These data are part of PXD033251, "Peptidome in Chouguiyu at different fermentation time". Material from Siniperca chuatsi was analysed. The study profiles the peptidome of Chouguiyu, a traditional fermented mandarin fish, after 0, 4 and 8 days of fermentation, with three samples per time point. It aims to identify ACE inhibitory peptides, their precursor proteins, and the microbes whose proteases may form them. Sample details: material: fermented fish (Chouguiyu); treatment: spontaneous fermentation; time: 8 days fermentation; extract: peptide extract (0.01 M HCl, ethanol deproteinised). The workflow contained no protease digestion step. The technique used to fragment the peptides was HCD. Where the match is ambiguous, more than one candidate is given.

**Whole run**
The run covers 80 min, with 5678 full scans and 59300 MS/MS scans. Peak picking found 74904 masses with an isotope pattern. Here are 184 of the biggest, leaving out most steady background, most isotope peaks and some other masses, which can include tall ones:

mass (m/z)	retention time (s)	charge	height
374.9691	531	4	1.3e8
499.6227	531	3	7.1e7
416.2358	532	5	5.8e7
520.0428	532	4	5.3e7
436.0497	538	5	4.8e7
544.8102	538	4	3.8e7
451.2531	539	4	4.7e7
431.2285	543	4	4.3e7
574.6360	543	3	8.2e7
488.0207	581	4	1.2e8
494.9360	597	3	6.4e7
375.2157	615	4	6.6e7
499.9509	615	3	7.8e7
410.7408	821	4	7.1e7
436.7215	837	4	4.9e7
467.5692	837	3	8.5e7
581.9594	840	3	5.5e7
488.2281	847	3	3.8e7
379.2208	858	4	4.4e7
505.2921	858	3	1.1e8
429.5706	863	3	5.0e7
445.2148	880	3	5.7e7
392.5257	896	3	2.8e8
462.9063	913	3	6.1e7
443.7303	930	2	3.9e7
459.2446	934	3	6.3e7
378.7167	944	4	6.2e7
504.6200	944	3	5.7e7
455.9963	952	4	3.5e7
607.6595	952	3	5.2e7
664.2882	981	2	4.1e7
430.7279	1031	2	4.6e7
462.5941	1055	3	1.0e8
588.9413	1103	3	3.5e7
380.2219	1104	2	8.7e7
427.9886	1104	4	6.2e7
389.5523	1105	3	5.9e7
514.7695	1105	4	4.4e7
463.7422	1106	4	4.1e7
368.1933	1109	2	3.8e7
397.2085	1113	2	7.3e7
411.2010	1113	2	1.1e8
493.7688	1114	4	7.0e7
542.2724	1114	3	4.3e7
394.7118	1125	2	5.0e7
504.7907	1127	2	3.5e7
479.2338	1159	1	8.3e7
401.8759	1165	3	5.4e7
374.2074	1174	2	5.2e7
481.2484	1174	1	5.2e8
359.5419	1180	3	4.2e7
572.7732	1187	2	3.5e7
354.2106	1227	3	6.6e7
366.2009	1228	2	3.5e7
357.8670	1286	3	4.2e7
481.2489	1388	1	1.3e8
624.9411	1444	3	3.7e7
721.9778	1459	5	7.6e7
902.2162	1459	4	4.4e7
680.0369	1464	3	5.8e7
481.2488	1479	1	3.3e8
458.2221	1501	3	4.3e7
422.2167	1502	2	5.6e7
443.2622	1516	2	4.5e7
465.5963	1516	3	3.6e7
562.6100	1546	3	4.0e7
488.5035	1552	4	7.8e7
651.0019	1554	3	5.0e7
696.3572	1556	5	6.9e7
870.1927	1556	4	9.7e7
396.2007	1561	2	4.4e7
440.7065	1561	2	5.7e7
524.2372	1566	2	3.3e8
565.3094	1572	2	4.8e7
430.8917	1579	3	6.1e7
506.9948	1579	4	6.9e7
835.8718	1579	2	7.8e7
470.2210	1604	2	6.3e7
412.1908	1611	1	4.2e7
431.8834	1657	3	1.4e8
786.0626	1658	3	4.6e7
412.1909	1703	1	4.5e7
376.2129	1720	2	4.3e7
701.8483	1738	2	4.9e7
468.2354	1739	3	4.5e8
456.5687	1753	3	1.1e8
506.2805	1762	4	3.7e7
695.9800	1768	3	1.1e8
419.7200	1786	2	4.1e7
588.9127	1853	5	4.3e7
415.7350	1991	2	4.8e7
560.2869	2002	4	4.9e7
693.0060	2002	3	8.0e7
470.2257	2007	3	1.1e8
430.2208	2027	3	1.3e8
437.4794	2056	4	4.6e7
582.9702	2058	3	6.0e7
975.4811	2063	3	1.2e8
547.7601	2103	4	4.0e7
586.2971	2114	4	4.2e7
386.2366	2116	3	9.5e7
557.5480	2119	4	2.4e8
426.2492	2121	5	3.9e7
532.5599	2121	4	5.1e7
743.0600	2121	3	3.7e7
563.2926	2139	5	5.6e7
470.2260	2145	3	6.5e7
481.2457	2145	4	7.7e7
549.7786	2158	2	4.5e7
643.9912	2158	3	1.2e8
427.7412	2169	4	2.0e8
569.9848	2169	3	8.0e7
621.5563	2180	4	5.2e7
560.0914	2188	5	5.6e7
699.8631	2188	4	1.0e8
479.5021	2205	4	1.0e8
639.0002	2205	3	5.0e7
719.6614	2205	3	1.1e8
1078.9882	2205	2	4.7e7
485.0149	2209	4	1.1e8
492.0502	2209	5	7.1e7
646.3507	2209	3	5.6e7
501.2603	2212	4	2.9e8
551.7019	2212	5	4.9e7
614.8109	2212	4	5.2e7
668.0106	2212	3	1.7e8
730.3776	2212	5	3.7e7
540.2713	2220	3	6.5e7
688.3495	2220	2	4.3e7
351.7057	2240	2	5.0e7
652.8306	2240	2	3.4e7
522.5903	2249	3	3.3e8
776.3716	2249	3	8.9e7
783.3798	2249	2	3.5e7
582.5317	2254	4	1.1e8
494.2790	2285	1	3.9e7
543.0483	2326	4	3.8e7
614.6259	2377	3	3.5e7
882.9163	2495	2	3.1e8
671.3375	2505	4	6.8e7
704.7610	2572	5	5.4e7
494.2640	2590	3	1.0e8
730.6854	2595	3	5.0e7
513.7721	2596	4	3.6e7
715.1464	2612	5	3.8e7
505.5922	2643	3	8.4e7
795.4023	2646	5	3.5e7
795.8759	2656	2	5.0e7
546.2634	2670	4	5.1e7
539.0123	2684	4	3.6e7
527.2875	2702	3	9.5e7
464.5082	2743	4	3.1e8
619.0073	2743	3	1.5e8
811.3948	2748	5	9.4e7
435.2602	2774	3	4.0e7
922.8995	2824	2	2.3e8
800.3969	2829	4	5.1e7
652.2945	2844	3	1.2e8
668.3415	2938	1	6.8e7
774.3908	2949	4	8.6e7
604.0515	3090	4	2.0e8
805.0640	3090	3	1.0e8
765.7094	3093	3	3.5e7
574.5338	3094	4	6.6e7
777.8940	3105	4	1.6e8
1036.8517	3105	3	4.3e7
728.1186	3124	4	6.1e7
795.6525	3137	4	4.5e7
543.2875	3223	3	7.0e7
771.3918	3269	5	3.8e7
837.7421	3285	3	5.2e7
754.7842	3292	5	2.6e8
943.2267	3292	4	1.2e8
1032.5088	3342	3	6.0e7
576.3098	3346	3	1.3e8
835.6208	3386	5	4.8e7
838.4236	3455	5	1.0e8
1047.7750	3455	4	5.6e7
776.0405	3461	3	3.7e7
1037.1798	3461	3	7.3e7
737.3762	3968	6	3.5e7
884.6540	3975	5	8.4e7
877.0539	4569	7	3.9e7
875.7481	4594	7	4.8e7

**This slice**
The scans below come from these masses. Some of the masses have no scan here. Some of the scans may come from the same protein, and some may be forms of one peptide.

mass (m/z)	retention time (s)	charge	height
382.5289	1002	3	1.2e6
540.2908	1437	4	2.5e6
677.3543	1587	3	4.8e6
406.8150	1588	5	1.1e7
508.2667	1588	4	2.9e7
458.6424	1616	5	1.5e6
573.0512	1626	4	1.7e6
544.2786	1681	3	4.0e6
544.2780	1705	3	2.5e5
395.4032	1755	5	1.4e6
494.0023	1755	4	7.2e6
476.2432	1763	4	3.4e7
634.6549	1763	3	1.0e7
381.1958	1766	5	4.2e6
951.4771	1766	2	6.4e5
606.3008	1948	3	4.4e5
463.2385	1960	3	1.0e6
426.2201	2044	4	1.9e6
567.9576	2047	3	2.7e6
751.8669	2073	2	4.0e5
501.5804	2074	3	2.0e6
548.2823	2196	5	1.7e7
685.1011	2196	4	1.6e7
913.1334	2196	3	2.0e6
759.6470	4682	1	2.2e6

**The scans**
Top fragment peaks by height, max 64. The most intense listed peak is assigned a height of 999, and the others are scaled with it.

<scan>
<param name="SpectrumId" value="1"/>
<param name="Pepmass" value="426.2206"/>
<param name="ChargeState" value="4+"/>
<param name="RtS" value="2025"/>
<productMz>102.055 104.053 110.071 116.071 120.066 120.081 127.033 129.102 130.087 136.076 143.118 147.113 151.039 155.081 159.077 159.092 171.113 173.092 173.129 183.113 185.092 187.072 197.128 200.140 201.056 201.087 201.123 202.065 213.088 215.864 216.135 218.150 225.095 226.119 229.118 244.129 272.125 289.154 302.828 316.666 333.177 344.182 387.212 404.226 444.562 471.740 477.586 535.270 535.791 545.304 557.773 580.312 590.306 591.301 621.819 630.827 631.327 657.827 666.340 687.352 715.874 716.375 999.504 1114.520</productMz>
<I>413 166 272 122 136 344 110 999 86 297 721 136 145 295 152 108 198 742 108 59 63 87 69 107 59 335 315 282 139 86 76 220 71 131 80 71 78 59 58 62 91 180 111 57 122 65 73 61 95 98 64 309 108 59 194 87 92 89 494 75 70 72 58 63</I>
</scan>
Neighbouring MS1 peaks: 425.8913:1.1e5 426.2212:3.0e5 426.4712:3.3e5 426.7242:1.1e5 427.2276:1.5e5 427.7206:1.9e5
Peaks accounted for:
mz,ion
102.055,imm E
159.092,imm W
173.092,a2
200.140,y2-H2O
201.087,b2
201.123,y2-NH3
218.150,y2
244.129,a3
272.125,b3
333.177,y3
387.212,y9+++
444.562,y11+++
477.586,y12+++
580.312,y9++
657.827,y11-NH3++
666.340,y11++
715.874,y12++
716.375,y12++ isotope
Plausible peptides:
#1 AEAVGDWRKNIEDKA	90%
From: Troponin I (B9VJM2, Siniperca chuatsi)

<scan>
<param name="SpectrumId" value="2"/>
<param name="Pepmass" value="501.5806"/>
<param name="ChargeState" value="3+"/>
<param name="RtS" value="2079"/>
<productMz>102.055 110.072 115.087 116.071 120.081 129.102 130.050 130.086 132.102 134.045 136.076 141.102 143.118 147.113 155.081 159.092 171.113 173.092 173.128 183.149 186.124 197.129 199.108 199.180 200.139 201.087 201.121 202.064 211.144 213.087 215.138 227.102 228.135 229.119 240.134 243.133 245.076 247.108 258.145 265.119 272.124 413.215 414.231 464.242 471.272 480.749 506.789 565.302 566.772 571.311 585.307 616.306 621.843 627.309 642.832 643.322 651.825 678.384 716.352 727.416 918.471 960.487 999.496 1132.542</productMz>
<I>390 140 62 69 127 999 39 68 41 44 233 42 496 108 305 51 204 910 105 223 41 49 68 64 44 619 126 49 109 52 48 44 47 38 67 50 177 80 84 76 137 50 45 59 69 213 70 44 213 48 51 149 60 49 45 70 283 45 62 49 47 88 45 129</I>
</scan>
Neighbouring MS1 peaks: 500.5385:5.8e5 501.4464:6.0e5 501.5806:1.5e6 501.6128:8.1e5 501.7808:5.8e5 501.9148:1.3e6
Against scan 1, the neutral mass is about 199.13 Da lighter. Shared peaks include scan 1's b2 and b3. Moved by the same mass, divided by the ion's charge: scan 1's y3 to 134.045 (y1 here), y9++ to 480.749 (y7++ here), y11++ to 566.772 (y9++ here), y12++ to 616.306 (y10++ here).
Peaks accounted for:
mz,ion
102.055,imm E
134.045,y1
159.092,imm W
173.092,a2
201.087,b2
228.135,internal AVG
245.076,y2-H2O
272.124,b3
480.749,y7++
566.772,y9++
616.306,y10++
651.825,y11++
716.352,y12++
960.487,y7
1132.542,y9
Plausible peptides:
#1 AEAVGDWRKNIED	99%
From: Troponin I (B9VJM2, Siniperca chuatsi)

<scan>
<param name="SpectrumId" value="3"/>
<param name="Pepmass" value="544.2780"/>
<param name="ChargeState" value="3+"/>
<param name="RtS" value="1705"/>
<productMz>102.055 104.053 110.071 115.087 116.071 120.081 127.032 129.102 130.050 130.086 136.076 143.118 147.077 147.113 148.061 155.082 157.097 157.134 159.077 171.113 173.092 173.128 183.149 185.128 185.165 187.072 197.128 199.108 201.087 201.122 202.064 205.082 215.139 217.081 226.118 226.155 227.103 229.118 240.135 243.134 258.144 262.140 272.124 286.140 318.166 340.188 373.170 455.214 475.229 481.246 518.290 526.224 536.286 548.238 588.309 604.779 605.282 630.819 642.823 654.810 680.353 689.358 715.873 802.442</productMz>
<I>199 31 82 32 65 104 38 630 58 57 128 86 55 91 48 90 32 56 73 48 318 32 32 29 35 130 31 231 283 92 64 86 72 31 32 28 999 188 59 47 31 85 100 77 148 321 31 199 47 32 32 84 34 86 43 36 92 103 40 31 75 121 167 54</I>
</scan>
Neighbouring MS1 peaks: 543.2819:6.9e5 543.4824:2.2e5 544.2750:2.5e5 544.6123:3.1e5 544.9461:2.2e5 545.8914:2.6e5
Compared with scan 1, the neutral mass is about 71.04 Da lighter. Recurring here: scan 1's b2 and b3. Shifted by that mass, divided by the ion's charge: that scan's y2 to 147.113 (y1 here), y3 to 262.140 (y2 here), y11++ to 630.819 (y10++ here), y12++ to 680.353 (y11++ here).
Peaks accounted for:
mz,ion
102.055,imm E
129.102,y1-H2O
130.086,y1-NH3
147.113,y1
173.092,a2
201.087,b2
262.140,y2
272.124,b3
373.170,y3-H2O
536.286,y8-NH3++
630.819,y10++
680.353,y11++
715.873,y12++
Plausible peptides:
#1 AEAVGDWRKNIEDK	90%
From: Troponin I (B9VJM2, Siniperca chuatsi)

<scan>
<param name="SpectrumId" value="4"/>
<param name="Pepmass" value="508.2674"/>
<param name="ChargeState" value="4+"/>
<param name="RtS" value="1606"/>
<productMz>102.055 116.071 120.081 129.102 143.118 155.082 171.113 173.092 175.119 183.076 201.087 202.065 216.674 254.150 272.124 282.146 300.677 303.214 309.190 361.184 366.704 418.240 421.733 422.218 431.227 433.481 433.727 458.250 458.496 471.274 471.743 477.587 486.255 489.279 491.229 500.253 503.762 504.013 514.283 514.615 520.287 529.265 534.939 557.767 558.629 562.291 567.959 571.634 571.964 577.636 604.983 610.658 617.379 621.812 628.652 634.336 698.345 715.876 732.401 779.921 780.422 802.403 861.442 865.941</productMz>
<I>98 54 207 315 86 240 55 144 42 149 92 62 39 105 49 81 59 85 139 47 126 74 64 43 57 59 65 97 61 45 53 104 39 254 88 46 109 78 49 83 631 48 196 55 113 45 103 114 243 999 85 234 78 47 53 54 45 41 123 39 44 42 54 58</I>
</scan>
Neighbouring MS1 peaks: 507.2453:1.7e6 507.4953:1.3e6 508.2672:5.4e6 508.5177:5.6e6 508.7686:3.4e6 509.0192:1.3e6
Peaks accounted for:
mz,ion
102.055,a1
129.102,y1-H2O
143.118,internal AV-CO
171.113,internal AV
173.092,a2
183.076,b2-H2O
201.087,b2
272.124,internal VGD
282.146,b3-H2O
300.677,y5-NH3++
303.214,y2
309.190,y5++
366.704,y6++
418.240,y3
422.218,y7-H2O++
431.227,y7++
433.481,y14++++
433.727,y14++++ isotope
471.743,b8++
486.255,internal IEDK
489.279,y4
503.762,parent-H2O++++
504.013,parent-NH3++++
520.287,y12+++
558.629,y13+++
577.636,y14+++
610.658,y15+++
617.379,y5
628.652,b16+++
634.336,y16+++
732.401,y6
779.921,y12++
780.422,y12++ isotope
861.442,y7
Plausible peptides:
#1 EAVGDWRKNIEDKADRK	99%
From: Troponin I (B9VJM2, Siniperca chuatsi)

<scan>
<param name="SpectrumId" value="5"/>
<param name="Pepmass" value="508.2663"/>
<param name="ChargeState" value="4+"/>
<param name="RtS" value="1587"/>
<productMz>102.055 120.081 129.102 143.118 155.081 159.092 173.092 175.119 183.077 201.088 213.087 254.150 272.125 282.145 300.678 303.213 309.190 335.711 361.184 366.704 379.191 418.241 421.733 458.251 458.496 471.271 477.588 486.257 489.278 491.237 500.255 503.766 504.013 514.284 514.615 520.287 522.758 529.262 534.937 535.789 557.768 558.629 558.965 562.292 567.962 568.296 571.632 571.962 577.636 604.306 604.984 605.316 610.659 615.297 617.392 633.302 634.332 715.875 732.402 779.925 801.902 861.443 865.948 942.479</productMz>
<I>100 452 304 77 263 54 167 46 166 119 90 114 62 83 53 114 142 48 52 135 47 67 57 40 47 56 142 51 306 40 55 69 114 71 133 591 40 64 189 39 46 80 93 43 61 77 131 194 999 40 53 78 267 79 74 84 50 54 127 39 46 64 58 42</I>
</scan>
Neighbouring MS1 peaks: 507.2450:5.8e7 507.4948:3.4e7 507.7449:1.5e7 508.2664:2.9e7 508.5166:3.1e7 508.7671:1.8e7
The same precursor as scan 4 and at about the same time. Recurring here: scan 4's y6++, y7, y12++, y12+++, y13+++, y14+++, y15+++ and y16+++.
Peaks accounted for:
mz,ion
102.055,a1
129.102,y1-H2O
159.092,imm W
173.092,a2
183.077,b2-H2O
201.088,b2
272.125,internal VGD
282.145,b3-H2O
300.678,y5-NH3++
303.213,y2
309.190,y5++
366.704,y6++
418.241,y3
471.271,y4-H2O
486.257,internal IEDK
489.278,y4
503.766,parent-H2O++++
504.013,parent-NH3++++
520.287,y12+++
535.789,y9-H2O++
558.629,y13+++
558.965,y13+++ isotope
577.636,y14+++
610.659,y15+++
634.332,y16+++
732.402,y6
779.925,y12++
861.443,y7
865.948,y14++
942.479,b8
Plausible peptides:
#1 EAVGDWRKNIEDKADRK	99%
From: Troponin I (B9VJM2, Siniperca chuatsi)

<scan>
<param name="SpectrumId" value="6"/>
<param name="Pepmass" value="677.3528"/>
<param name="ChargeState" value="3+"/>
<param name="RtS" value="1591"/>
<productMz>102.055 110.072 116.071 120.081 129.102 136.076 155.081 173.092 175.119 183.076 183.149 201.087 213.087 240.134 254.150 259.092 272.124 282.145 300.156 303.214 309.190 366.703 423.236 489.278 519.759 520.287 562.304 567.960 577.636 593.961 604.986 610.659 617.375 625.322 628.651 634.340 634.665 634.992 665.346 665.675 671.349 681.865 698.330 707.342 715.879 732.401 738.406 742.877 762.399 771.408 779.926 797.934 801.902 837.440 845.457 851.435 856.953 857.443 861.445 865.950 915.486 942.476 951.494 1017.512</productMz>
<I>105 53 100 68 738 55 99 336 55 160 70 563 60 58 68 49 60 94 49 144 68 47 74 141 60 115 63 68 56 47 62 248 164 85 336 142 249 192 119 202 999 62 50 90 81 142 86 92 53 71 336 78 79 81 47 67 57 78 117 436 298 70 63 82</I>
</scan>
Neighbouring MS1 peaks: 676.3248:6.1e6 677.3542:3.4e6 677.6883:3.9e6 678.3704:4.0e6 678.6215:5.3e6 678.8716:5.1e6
The same neutral mass as scan 5, at another charge and at about the same time. Recurring here: scan 5's y6, y6++, y7, y12++, y14++, y14+++, y15+++ and y16+++.
Peaks accounted for:
mz,ion
102.055,a1
129.102,y1-H2O
173.092,a2
183.076,b2-H2O
201.087,b2
272.124,internal VGD
282.145,b3-H2O
300.156,b3
303.214,y2
309.190,y5++
366.703,y6++
489.278,y4
519.759,b9-H2O++
577.636,y14+++
610.659,y15+++
617.375,y5
634.340,y16+++
671.349,parent-H2O+++
698.330,b12-H2O++
707.342,b12++
732.401,y6
771.408,y12-NH3++
779.926,y12++
837.440,y13++
856.953,y14-H2O++
857.443,y14-NH3++
861.445,y7
865.950,y14++
915.486,y15++
942.476,b8
Plausible peptides:
#1 EAVGDWRKNIEDKADRK	99%
From: Troponin I (B9VJM2, Siniperca chuatsi)

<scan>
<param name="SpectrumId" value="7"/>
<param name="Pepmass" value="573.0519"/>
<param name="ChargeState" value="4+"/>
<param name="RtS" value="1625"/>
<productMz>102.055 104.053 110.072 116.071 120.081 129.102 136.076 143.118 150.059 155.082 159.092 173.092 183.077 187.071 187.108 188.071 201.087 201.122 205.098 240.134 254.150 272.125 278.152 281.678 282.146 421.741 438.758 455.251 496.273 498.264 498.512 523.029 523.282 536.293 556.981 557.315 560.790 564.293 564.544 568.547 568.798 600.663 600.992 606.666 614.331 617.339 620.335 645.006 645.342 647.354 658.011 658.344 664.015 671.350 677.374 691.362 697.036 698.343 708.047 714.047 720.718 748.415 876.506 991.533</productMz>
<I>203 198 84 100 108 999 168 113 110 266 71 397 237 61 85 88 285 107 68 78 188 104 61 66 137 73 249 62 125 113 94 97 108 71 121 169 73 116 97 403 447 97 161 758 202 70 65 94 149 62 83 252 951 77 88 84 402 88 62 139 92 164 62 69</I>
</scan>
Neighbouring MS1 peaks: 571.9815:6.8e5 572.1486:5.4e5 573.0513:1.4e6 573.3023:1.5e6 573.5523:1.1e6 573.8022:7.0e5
Compared with scan 4, this peptide measures about 259.14 Da heavier. Shared peaks include scan 4's b2. Moved by the same mass, divided by the ion's charge: scan 4's y3 to 677.374 (y5 here), y4 to 748.415 (y6 here), y5 to 876.506 (y7 here), y5++ to 438.758 (y7++ here), y6 to 991.533 (y8 here).
Peaks accounted for:
mz,ion
102.055,a1
104.053,imm M
150.059,y1
159.092,imm W
173.092,a2
183.077,b2-H2O
187.071,internal AD
201.087,b2
272.125,internal VGD
278.152,y2
281.678,y4++
282.146,b3-H2O
438.758,y7++
496.273,y8++
498.264,y16++++
498.512,y16++++ isotope
523.029,y17++++
523.282,y17++++ isotope
560.790,y9++
568.547,parent-H2O++++
568.798,parent-NH3++++
606.666,y14+++
617.339,y10++
645.006,y15+++
645.342,y15+++ isotope
664.015,y16+++
671.350,b17+++
677.374,y5
697.036,y17+++
698.343,b12-H2O++
714.047,b18+++
720.718,y18+++
748.415,y6
876.506,y7
991.533,y8
Plausible peptides:
#1 EAVGDWRKNIEDKADRKKM	99%
From: Troponin I (B9VJM2, Siniperca chuatsi)

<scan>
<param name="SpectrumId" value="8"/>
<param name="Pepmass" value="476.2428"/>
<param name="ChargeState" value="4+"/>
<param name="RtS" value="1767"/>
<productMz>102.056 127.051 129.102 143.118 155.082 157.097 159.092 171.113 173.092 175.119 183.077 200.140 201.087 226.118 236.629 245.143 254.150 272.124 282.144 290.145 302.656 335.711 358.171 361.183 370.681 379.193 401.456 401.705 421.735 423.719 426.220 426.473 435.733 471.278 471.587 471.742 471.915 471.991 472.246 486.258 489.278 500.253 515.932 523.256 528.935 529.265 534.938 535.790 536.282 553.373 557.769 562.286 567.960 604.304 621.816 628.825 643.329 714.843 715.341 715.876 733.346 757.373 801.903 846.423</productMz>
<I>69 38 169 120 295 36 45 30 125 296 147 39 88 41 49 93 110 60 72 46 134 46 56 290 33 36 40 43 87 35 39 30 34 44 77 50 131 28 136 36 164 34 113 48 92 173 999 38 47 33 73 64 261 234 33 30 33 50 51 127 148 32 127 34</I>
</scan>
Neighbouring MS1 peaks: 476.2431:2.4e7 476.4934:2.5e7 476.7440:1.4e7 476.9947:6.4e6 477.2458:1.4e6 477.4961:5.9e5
Compared with scan 5, this peptide measures about 128.09 Da lighter. The peaks in common include scan 5's b2. Moved by the same mass, divided by the ion's charge: scan 5's y2 to 175.119 (y1 here), y3 to 290.145 (y2 here), y4 to 361.183 (y3 here), y5++ to 245.143 (y4++ here), y6 to 604.304 (y5 here).
Peaks accounted for:
mz,ion
102.056,a1
129.102,internal VG-CO
143.118,internal AV-CO
157.097,internal VG
159.092,imm W
171.113,internal AV
173.092,a2
175.119,y1
183.077,b2-H2O
200.140,internal KA
201.087,b2
236.629,y4-NH3++
245.143,y4++
272.124,internal VGD
282.144,b3-H2O
290.145,y2
302.656,y5++
358.171,y6-H2O++
361.183,y3
401.456,y13++++
401.705,y13++++ isotope
423.719,y7++
426.220,y14++++
426.473,y14++++ isotope
471.742,b8++
472.246,y4-NH3
486.258,internal IEDK
489.278,y4
515.932,y12+++
534.938,y13+++
567.960,y14+++
604.304,y5
715.341,y6-H2O
715.876,y11++
733.346,y6
801.903,y13++
Plausible peptides:
#1 EAVGDWRKNIEDKADR	99%
From: Troponin I (B9VJM2, Siniperca chuatsi)

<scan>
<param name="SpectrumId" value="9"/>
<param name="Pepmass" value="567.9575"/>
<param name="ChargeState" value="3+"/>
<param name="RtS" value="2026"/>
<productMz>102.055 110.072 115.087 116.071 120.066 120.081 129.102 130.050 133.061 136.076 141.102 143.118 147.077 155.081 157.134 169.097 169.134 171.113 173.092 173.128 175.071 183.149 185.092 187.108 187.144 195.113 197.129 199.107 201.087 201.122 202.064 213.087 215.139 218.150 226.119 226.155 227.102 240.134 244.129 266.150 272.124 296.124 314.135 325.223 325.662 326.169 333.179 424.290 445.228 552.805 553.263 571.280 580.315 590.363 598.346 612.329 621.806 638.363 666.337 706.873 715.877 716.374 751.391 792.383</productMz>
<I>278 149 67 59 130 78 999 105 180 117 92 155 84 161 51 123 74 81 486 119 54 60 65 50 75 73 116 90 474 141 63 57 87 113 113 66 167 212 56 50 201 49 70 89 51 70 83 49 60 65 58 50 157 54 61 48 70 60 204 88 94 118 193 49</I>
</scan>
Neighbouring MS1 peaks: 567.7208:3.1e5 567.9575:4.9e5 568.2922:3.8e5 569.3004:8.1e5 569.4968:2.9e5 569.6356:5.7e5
The same neutral mass as scan 1, at another charge and at about the same time. Recurring here: scan 1's b2, b3, y2, y3, y9++, y11++ and y12++.
Peaks accounted for:
mz,ion
102.055,imm E
173.092,a2
201.087,b2
201.122,y2-NH3
218.150,y2
244.129,a3
272.124,b3
333.179,y3
580.315,y9++
666.337,y11++
706.873,y12-H2O++
715.877,y12++
716.374,y12++ isotope
751.391,y13++
Plausible peptides:
#1 AEAVGDWRKNIEDKA	90%
From: Troponin I (B9VJM2, Siniperca chuatsi)

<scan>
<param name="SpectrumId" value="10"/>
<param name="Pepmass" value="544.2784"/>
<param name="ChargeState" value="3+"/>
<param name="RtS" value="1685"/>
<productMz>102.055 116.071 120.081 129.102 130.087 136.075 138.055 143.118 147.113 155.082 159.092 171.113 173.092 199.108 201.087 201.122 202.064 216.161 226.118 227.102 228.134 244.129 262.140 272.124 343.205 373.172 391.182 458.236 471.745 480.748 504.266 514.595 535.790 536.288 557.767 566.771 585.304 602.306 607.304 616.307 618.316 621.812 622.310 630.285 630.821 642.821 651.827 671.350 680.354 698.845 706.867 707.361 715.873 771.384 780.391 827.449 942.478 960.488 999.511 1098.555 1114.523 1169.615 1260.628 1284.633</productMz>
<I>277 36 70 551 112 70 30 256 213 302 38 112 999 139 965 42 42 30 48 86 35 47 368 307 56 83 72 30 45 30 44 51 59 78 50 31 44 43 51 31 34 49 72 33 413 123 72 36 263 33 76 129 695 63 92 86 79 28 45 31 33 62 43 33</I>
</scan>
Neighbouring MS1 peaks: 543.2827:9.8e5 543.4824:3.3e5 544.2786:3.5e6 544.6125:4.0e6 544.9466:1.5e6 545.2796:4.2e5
The same precursor as scan 3 and at about the same time. Recurring here: scan 3's b2, b3, y1, y2, y10++, y11++ and y12++.
Peaks accounted for:
mz,ion
102.055,imm E
129.102,y1-H2O
130.087,y1-NH3
143.118,internal AV-CO
147.113,y1
159.092,imm W
171.113,internal AV
173.092,a2
201.087,b2
228.134,internal NI
244.129,a3
262.140,y2
272.124,b3
373.172,y3-H2O
391.182,y3
504.266,y4
535.790,y8-H2O++
536.288,y8-NH3++
602.306,y9++
621.812,y10-H2O++
622.310,y10-NH3++
630.821,y10++
671.350,y11-H2O++
680.354,y11++
706.867,y12-H2O++
707.361,y12-NH3++
715.873,y12++
771.384,y13-H2O++
780.391,y13++
1260.628,y10
Plausible peptides:
#1 AEAVGDWRKNIEDK	99%
From: Troponin I (B9VJM2, Siniperca chuatsi)

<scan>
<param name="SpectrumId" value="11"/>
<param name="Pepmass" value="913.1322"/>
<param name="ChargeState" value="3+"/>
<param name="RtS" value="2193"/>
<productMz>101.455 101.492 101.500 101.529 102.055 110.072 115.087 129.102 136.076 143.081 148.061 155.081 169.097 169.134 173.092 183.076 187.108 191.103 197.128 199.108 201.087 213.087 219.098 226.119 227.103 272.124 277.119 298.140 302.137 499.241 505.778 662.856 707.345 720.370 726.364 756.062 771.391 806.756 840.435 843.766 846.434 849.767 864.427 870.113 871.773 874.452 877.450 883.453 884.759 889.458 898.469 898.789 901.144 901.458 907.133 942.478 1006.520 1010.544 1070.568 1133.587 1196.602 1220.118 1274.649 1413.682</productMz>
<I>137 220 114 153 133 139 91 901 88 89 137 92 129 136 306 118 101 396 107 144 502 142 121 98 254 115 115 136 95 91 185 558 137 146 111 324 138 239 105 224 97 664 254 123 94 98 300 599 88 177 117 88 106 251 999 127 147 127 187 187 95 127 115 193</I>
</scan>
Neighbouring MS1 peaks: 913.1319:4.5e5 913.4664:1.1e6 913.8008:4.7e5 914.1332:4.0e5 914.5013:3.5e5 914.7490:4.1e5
Compared with scan 7, this peptide measures about 448.20 Da heavier. Shared peaks include that scan's b2. Moved by the same mass, divided by the ion's charge: scan 7's y4++ to 505.778 (y8++ here), y6 to 1196.602 (y10 here), y7++ to 662.856 (y11++ here), y8++ to 720.370 (y12++ here), y17+++ to 846.434 (y21+++ here).
Peaks accounted for:
mz,ion
102.055,a1
173.092,a2
183.076,b2-H2O
191.103,y2
201.087,b2
272.124,internal VGD
277.119,internal FE
302.137,y3-H2O
505.778,y8++
662.856,y11++
707.345,b12++
720.370,y12++
771.391,b13++
846.434,y21+++
864.427,b15++
870.113,y22+++
889.458,y15-H2O++
907.133,parent-H2O+++
942.478,b8
1006.520,b17++
1010.544,y8
1070.568,b18++
1133.587,y18++
1196.602,y10
1413.682,b12
Plausible peptides:
#1 EAVGDWRKNIEDKADRKKMFETA	90%
From: Troponin I (B9VJM2, Siniperca chuatsi)

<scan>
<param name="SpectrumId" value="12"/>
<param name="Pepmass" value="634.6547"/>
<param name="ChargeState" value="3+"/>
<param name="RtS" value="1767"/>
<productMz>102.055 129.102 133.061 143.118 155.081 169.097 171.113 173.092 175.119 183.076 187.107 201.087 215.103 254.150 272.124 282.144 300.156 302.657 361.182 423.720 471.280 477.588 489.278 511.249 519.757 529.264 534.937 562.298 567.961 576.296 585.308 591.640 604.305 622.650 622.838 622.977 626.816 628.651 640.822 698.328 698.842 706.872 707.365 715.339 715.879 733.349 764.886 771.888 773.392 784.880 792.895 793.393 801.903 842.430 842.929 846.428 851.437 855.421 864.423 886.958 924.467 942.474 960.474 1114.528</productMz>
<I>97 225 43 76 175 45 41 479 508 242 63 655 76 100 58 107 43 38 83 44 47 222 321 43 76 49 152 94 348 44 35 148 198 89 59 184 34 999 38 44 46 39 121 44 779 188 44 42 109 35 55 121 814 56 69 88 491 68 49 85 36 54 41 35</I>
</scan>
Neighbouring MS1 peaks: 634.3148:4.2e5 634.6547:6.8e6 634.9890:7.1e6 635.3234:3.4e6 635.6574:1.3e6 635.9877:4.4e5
Same neutral mass as scan 8, in a different charge state and at about the same time. Shared peaks include scan 8's y5, y5++, y6, y7++, y11++, y13++, y13+++ and y14+++.
Peaks accounted for:
mz,ion
102.055,a1
143.118,internal AV-CO
171.113,internal AV
173.092,a2
175.119,y1
183.076,b2-H2O
201.087,b2
272.124,internal VGD
282.144,b3-H2O
300.156,b3
302.657,y5++
361.182,y3
423.720,y7++
471.280,internal WRK
489.278,y4
519.757,b9-H2O++
534.937,y13+++
567.961,y14+++
576.296,b10-H2O++
585.308,b10++
591.640,y15+++
604.305,y5
622.838,y10++
628.651,parent-H2O+++
640.822,b11-H2O++
706.872,y11-H2O++
707.365,y11-NH3++
715.339,y6-H2O
715.879,y11++
733.349,y6
764.886,y12-NH3++
773.392,y12++
792.895,y13-H2O++
793.393,y13-NH3++
801.903,y13++
842.430,y14-H2O++
842.929,y14-NH3++
846.428,y7
851.437,y14++
855.421,b15-H2O++
864.423,b15++
886.958,y15++
924.467,b8-H2O
942.474,b8
960.474,y8
Plausible peptides:
#1 EAVGDWRKNIEDKADR	99%
From: Troponin I (B9VJM2, Siniperca chuatsi)

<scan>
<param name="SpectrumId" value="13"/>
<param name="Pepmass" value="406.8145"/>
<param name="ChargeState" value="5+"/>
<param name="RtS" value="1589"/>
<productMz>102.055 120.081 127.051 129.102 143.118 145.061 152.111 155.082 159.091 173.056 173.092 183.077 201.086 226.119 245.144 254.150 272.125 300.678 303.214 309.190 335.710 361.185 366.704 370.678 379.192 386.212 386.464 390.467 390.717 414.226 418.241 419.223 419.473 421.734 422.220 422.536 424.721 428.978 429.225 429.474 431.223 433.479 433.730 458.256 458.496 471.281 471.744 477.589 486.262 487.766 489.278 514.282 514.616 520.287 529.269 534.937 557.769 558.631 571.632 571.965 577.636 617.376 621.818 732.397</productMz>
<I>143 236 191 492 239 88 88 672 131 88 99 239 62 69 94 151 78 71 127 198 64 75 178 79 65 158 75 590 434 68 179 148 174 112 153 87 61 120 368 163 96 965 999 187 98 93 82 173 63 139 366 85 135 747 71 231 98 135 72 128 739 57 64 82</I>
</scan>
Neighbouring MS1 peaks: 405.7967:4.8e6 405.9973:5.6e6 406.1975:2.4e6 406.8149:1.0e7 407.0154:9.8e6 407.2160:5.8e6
Same neutral mass as scan 5, at another charge and at about the same time. The peaks in common include scan 5's y3, y4, y5++, y6, y6++, y12+++, y13+++ and y14+++.
Peaks accounted for:
mz,ion
102.055,a1
129.102,y1-H2O
152.111,y2++
159.091,imm W
173.092,a2
183.077,b2-H2O
201.086,b2
245.144,y4++
272.125,internal VGD
300.678,y5-NH3++
303.214,y2
309.190,y5++
366.704,y6++
418.241,y3
422.220,y7-H2O++
431.223,y7++
458.256,y11+++
471.281,internal WRK
471.744,b8++
487.766,y8++
489.278,y4
520.287,y12+++
558.631,y13+++
577.636,y14+++
617.376,y5
732.397,y6
Plausible peptides:
#1 EAVGDWRKNIEDKADRK	99%
From: Troponin I (B9VJM2, Siniperca chuatsi)

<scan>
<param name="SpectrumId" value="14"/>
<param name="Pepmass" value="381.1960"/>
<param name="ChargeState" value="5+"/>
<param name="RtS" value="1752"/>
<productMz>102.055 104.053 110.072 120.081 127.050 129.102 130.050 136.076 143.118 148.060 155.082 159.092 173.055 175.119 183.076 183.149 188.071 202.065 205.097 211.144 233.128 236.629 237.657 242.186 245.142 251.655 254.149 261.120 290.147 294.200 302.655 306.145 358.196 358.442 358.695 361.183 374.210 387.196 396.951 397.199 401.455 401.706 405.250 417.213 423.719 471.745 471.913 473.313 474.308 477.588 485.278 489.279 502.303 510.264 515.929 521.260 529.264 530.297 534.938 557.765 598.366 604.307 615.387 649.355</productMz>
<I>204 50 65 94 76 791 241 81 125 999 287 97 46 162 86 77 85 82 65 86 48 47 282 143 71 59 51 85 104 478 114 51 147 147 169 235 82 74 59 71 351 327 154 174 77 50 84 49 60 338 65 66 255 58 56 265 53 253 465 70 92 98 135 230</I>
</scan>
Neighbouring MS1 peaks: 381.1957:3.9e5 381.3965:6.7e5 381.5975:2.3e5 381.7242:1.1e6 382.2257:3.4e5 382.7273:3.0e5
Same neutral mass as scan 12, at another charge and at about the same time. The peaks in common include that scan's y1, y3, y4, y5, y5++, y7++ and y13+++.
Peaks accounted for:
mz,ion
102.055,a1
159.092,imm W
175.119,y1
183.076,b2-H2O
236.629,y4-NH3++
245.142,y4++
290.147,y2
302.655,y5++
361.183,y3
423.719,y7++
471.745,b8++
477.588,y11+++
489.279,y4
515.929,y12+++
534.938,y13+++
604.307,y5
Plausible peptides:
#1 EAVGDWRKNIEDKADR	99%
From: Troponin I (B9VJM2, Siniperca chuatsi)

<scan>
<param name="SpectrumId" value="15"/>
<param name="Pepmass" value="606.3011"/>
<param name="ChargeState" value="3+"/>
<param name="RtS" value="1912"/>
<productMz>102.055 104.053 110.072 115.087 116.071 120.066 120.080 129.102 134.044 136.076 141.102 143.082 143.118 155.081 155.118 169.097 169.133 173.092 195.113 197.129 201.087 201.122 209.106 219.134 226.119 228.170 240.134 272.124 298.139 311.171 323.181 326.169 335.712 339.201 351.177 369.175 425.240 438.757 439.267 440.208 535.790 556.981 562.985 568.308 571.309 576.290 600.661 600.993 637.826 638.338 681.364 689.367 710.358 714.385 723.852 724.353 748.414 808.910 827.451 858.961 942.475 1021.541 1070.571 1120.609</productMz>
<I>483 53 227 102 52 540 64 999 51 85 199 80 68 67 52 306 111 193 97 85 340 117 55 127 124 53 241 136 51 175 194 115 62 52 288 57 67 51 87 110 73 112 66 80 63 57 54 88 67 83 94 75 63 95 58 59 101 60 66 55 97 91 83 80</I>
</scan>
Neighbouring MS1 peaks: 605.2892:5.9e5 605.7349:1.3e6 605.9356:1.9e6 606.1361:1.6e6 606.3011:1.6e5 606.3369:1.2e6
Against scan 1, this peptide measures about 115.03 Da heavier. The peaks in common include that scan's b2 and b3. Moved by the same mass, divided by the ion's charge: that scan's y9++ to 637.826 (y10++ here), y11++ to 723.852 (y12++ here).
Peaks accounted for:
mz,ion
102.055,imm E
134.044,y1
173.092,a2
201.087,b2
272.124,b3
535.790,y9-H2O++
637.826,y10++
723.852,y12++
724.353,y12++ isotope
808.910,y14++
1070.571,y9-H2O
Plausible peptides:
#1 AEAVGDWRKNIEDKAD	90%
From: Troponin I (B9VJM2, Siniperca chuatsi)

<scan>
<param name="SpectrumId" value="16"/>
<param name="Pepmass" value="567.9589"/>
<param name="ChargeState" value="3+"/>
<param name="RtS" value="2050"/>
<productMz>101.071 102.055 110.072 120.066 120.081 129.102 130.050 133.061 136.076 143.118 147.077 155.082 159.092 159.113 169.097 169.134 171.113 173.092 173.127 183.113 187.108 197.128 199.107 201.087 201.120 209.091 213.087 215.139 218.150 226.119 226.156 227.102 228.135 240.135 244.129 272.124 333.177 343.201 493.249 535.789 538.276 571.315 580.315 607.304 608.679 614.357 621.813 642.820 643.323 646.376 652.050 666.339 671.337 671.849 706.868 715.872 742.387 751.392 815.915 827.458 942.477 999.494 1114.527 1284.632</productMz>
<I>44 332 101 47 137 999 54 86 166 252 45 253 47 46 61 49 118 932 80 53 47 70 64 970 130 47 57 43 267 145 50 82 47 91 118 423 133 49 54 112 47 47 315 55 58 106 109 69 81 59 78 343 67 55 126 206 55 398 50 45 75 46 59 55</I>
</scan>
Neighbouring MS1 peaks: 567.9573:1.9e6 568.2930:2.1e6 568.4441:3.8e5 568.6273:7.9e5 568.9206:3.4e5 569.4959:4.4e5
The same neutral mass as scan 1, in a different charge state and at about the same time. Shared peaks include that scan's b2, b3, y2, y3, y9++, y11++ and y12++.
Peaks accounted for:
mz,ion
102.055,imm E
143.118,internal AV-CO
159.092,imm W
171.113,internal AV
173.092,a2
201.087,b2
218.150,y2
228.135,internal NI
244.129,a3
272.124,b3
333.177,y3
571.315,y9-H2O++
580.315,y9++
666.339,y11++
671.337,y6-H2O
706.868,y12-H2O++
715.872,y12++
742.387,y13-H2O++
751.392,y13++
815.915,y14++
Plausible peptides:
#1 AEAVGDWRKNIEDKA	99%
From: Troponin I (B9VJM2, Siniperca chuatsi)

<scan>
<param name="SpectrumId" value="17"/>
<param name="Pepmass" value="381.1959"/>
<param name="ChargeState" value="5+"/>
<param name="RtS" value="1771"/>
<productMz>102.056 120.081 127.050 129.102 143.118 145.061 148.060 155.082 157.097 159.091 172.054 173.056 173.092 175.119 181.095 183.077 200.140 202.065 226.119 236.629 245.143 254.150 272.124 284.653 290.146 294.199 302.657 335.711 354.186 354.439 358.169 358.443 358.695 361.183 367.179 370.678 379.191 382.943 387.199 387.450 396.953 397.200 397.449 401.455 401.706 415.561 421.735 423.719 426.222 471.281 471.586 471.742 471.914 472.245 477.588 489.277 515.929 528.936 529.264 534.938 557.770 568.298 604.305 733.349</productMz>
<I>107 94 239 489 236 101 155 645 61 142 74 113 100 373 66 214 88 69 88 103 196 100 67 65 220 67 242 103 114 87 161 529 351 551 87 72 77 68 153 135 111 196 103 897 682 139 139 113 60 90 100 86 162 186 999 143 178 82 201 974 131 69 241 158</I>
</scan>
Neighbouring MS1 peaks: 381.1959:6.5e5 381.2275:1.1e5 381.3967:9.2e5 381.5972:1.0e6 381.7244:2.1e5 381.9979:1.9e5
The same precursor as scan 14 and at about the same time. Recurring here: scan 14's y4, y4++, y5, y5++, y7++, y11+++, y12+++ and y13+++.
Peaks accounted for:
mz,ion
102.056,a1
129.102,internal VG-CO
145.061,internal GD-CO
157.097,internal VG
159.091,imm W
173.056,internal GD
173.092,a2
175.119,y1
181.095,y3++
183.077,b2-H2O
200.140,internal KA
236.629,y4-NH3++
245.143,y4++
272.124,internal VGD
290.146,y2
302.657,y5++
358.169,y6-H2O++
361.183,y3
367.179,y6++
415.561,y10+++
423.719,y7++
471.281,internal WRK
471.742,b8++
477.588,y11+++
489.277,y4
515.929,y12+++
534.938,y13+++
604.305,y5
733.349,y6
Plausible peptides:
#1 EAVGDWRKNIEDKADR	99%
From: Troponin I (B9VJM2, Siniperca chuatsi)

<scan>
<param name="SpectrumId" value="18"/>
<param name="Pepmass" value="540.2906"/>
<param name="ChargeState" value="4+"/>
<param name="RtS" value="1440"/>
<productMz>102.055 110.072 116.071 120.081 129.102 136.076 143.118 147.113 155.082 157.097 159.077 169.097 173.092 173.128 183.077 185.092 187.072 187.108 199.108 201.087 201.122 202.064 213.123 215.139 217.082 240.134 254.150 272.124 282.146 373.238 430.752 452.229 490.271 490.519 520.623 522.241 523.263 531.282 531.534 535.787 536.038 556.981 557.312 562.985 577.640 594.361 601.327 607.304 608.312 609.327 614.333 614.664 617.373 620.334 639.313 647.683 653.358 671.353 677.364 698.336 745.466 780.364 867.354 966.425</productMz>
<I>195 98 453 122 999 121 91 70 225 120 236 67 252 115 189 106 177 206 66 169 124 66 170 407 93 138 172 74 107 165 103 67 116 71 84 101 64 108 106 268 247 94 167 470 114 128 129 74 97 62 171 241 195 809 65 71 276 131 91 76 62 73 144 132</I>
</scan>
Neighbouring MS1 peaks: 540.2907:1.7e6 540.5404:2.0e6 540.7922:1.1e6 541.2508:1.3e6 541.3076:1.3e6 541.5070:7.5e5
Compared with scan 4, this peptide measures about 128.09 Da heavier. Recurring here: scan 4's b2. Shifted by that mass, divided by the ion's charge: scan 4's b16+++ to 671.353 (b17+++ here), y4 to 617.373 (y5 here), y5 to 745.466 (y6 here), y5++ to 373.238 (y6++ here), y6++ to 430.752 (y7++ here).
Peaks accounted for:
mz,ion
102.055,a1
129.102,y1-H2O
147.113,y1
173.092,a2
183.077,b2-H2O
201.087,b2
272.124,internal VGD
282.146,b3-H2O
373.238,y6++
430.752,y7++
490.271,y16++++
490.519,y16++++ isotope
535.787,parent-H2O++++
536.038,parent-NH3++++
562.985,y13+++
601.327,y14+++
617.373,y5
620.334,y15+++
653.358,y16+++
671.353,b17+++
698.336,b12-H2O++
745.466,y6
Plausible peptides:
#1 EAVGDWRKNIEDKADRKK	90%
From: Troponin I (B9VJM2, Siniperca chuatsi)

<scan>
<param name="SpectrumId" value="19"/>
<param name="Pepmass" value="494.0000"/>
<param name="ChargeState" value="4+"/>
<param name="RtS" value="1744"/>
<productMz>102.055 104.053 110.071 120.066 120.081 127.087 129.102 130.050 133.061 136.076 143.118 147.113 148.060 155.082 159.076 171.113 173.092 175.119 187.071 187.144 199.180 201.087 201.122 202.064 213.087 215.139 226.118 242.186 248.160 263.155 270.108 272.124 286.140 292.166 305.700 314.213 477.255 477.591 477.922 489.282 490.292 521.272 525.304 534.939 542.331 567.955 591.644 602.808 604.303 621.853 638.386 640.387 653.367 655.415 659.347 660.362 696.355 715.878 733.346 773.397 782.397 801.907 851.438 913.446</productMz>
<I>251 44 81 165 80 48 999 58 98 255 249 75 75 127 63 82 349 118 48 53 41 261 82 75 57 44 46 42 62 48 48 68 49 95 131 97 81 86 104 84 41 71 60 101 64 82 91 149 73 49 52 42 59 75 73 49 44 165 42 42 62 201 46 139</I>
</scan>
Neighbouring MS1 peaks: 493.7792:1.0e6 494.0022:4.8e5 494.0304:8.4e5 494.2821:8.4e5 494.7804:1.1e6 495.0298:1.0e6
Against scan 14, this peptide measures about 71.03 Da heavier. Recurring here: that scan's y1, y4, y5, y11+++ and y13+++.
Peaks accounted for:
mz,ion
102.055,imm E
173.092,a2
175.119,y1
201.087,b2
272.124,b3
477.591,y11+++
477.922,y11+++ isotope
489.282,y4
534.939,y13+++
567.955,y14+++
591.644,y15+++
604.303,y5
715.878,y11++
733.346,y6
773.397,y12++
801.907,y13++
851.438,y14++
Plausible peptides:
#1 AEAVGDWRKNIEDKADR	90%
From: Troponin I (B9VJM2, Siniperca chuatsi)

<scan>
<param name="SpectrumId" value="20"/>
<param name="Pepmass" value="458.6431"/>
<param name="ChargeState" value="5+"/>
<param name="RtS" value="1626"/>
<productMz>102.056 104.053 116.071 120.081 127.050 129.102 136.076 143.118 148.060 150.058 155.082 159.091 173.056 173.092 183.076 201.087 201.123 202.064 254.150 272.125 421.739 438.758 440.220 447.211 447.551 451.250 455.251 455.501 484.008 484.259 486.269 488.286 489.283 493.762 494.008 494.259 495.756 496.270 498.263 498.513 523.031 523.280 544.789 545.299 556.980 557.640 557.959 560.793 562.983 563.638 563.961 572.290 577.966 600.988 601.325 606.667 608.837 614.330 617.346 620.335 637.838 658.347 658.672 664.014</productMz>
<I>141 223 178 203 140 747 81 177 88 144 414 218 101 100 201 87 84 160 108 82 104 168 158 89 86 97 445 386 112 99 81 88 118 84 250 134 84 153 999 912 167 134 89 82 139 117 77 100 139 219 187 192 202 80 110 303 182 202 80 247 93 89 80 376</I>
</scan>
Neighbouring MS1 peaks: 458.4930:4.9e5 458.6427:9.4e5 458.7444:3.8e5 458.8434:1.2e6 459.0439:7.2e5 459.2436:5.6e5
Same neutral mass as scan 7, in a different charge state and at about the same time. Shared peaks include that scan's b2, y1, y7++, y8++, y9++, y14+++ and y16+++.
Peaks accounted for:
mz,ion
102.056,a1
104.053,imm M
150.058,y1
159.091,imm W
173.092,a2
183.076,b2-H2O
201.087,b2
438.758,y7++
496.270,y8++
560.793,y9++
606.667,y14+++
664.014,y16+++
Plausible peptides:
#1 EAVGDWRKNIEDKADRKKM	90%
From: Troponin I (B9VJM2, Siniperca chuatsi)

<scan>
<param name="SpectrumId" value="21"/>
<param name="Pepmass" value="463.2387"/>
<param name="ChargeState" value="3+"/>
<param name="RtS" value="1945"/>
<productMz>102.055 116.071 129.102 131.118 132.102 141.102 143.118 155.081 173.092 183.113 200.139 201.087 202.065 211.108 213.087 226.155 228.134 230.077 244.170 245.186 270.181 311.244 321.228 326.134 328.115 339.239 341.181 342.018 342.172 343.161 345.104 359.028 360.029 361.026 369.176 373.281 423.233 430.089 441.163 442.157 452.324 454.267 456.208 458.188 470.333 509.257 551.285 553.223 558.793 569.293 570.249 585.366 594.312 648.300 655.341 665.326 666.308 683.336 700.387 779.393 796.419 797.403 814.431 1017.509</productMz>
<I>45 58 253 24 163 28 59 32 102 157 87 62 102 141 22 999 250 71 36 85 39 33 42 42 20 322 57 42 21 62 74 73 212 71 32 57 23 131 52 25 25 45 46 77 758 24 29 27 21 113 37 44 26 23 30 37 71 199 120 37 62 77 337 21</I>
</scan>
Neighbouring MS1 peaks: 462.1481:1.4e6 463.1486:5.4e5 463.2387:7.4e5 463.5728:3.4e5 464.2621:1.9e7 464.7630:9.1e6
Against scan 2, this peptide measures about 115.03 Da lighter. Shared peaks include that scan's b2. Moved by the same mass, divided by the ion's charge: scan 2's y7++ to 423.233 (y6++ here), y9 to 1017.509 (y8 here), y9++ to 509.257 (y8++ here), y10++ to 558.793 (y9++ here), y11++ to 594.312 (y10++ here).
Peaks accounted for:
mz,ion
102.055,imm E
173.092,a2
201.087,b2
423.233,y6++
509.257,y8++
558.793,y9++
594.312,y10++
1017.509,y8
Plausible peptides:
#1 AEAVGDWRKNIE	90%
From: Troponin I (B9VJM2, Siniperca chuatsi)

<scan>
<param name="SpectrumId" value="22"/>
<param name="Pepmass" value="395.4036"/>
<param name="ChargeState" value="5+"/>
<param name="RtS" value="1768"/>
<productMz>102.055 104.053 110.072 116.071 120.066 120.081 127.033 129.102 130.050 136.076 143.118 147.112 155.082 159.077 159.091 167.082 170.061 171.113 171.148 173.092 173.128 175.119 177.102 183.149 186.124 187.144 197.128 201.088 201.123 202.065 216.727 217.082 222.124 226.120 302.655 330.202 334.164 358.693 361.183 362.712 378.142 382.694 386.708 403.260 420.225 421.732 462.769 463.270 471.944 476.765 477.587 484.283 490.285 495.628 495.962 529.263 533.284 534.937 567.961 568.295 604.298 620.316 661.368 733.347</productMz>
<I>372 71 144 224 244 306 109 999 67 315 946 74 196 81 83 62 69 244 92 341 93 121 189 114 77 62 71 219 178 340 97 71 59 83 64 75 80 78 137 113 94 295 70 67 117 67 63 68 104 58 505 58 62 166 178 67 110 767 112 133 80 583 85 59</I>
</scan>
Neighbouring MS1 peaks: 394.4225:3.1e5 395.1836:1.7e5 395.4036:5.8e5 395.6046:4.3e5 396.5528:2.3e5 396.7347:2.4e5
The same neutral mass as scan 19, in a different charge state and at about the same time. Shared peaks include that scan's b2, y1, y5, y6, y11+++, y13+++ and y14+++.
Peaks accounted for:
mz,ion
102.055,imm E
159.091,imm W
173.092,a2
175.119,y1
201.088,b2
302.655,y5++
361.183,y3
477.587,y11+++
534.937,y13+++
567.961,y14+++
568.295,y14+++ isotope
604.298,y5
733.347,y6
Plausible peptides:
#1 AEAVGDWRKNIEDKADR	99%
From: Troponin I (B9VJM2, Siniperca chuatsi)

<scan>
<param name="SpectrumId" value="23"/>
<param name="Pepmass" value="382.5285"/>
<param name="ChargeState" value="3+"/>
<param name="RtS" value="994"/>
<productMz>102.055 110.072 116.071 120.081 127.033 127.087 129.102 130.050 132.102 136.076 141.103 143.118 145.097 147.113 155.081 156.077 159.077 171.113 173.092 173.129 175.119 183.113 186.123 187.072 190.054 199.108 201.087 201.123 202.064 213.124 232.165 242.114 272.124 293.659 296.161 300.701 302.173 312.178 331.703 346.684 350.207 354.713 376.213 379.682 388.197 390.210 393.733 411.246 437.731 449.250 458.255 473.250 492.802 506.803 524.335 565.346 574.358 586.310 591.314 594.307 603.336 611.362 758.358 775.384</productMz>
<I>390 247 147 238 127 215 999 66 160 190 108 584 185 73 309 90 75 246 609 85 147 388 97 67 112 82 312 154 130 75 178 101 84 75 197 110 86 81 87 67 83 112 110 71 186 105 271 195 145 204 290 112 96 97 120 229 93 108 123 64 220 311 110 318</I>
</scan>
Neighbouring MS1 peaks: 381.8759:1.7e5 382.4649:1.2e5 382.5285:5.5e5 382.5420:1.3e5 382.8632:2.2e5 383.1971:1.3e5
Compared with scan 21, the neutral mass is about 242.13 Da lighter. The peaks in common include scan 21's b2. Shifted by that mass, divided by the ion's charge: scan 21's y6++ to 302.173 (y4++ here), y8 to 775.384 (y6 here), y8++ to 388.197 (y6++ here), y9++ to 437.731 (y7++ here), y10++ to 473.250 (y8++ here).
Peaks accounted for:
mz,ion
102.055,imm E
173.092,a2
201.087,b2
272.124,b3
293.659,y4-NH3++
302.173,y4++
379.682,y6-NH3++
388.197,y6++
437.731,y7++
473.250,y8++
586.310,y4-NH3
603.336,y4
758.358,y6-NH3
775.384,y6
Plausible peptides:
#1 AEAVGDWRKN	90%
From: Troponin I (B9VJM2, Siniperca chuatsi)

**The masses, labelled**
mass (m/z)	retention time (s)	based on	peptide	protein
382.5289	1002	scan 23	AEAVGDWRKN	Troponin I (B9VJM2)
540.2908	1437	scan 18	EAVGDWRKNIEDKADRKK	Troponin I (B9VJM2)
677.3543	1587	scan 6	EAVGDWRKNIEDKADRK	Troponin I (B9VJM2)
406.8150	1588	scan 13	EAVGDWRKNIEDKADRK	Troponin I (B9VJM2)
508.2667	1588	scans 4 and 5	EAVGDWRKNIEDKADRK	Troponin I (B9VJM2)
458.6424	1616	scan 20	EAVGDWRKNIEDKADRKKM	Troponin I (B9VJM2)
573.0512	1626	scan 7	EAVGDWRKNIEDKADRKKM	Troponin I (B9VJM2)
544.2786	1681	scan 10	AEAVGDWRKNIEDK	Troponin I (B9VJM2)
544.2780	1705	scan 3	AEAVGDWRKNIEDK	Troponin I (B9VJM2)
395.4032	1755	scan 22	AEAVGDWRKNIEDKADR	Troponin I (B9VJM2)
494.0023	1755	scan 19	AEAVGDWRKNIEDKADR	Troponin I (B9VJM2)
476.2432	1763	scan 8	EAVGDWRKNIEDKADR	Troponin I (B9VJM2)
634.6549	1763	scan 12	EAVGDWRKNIEDKADR	Troponin I (B9VJM2)
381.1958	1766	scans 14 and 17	EAVGDWRKNIEDKADR	Troponin I (B9VJM2)
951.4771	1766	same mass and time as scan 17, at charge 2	EAVGDWRKNIEDKADR	Troponin I (B9VJM2)
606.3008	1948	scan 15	AEAVGDWRKNIEDKAD	Troponin I (B9VJM2)
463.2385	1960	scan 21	AEAVGDWRKNIE	Troponin I (B9VJM2)
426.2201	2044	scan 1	AEAVGDWRKNIEDKA	Troponin I (B9VJM2)
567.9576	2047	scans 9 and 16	AEAVGDWRKNIEDKA	Troponin I (B9VJM2)
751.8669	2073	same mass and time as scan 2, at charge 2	AEAVGDWRKNIED	Troponin I (B9VJM2)
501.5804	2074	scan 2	AEAVGDWRKNIED	Troponin I (B9VJM2)
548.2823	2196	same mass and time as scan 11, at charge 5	EAVGDWRKNIEDKADRKKMFETA	Troponin I (B9VJM2)
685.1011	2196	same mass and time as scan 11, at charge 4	EAVGDWRKNIEDKADRKKMFETA	Troponin I (B9VJM2)
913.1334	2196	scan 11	EAVGDWRKNIEDKADRKKMFETA	Troponin I (B9VJM2)
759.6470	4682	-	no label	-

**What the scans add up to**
- Scans 1, 2, 3, 4, 5, 6, 7, 8, 9, 10, 11, 12, 13, 14, 15, 16, 17, 18, 19, 20, 21, 22 and 23: 12 peptides of Troponin I (B9VJM2, Siniperca chuatsi). These scans cover residues 148-171 of its 171 residues.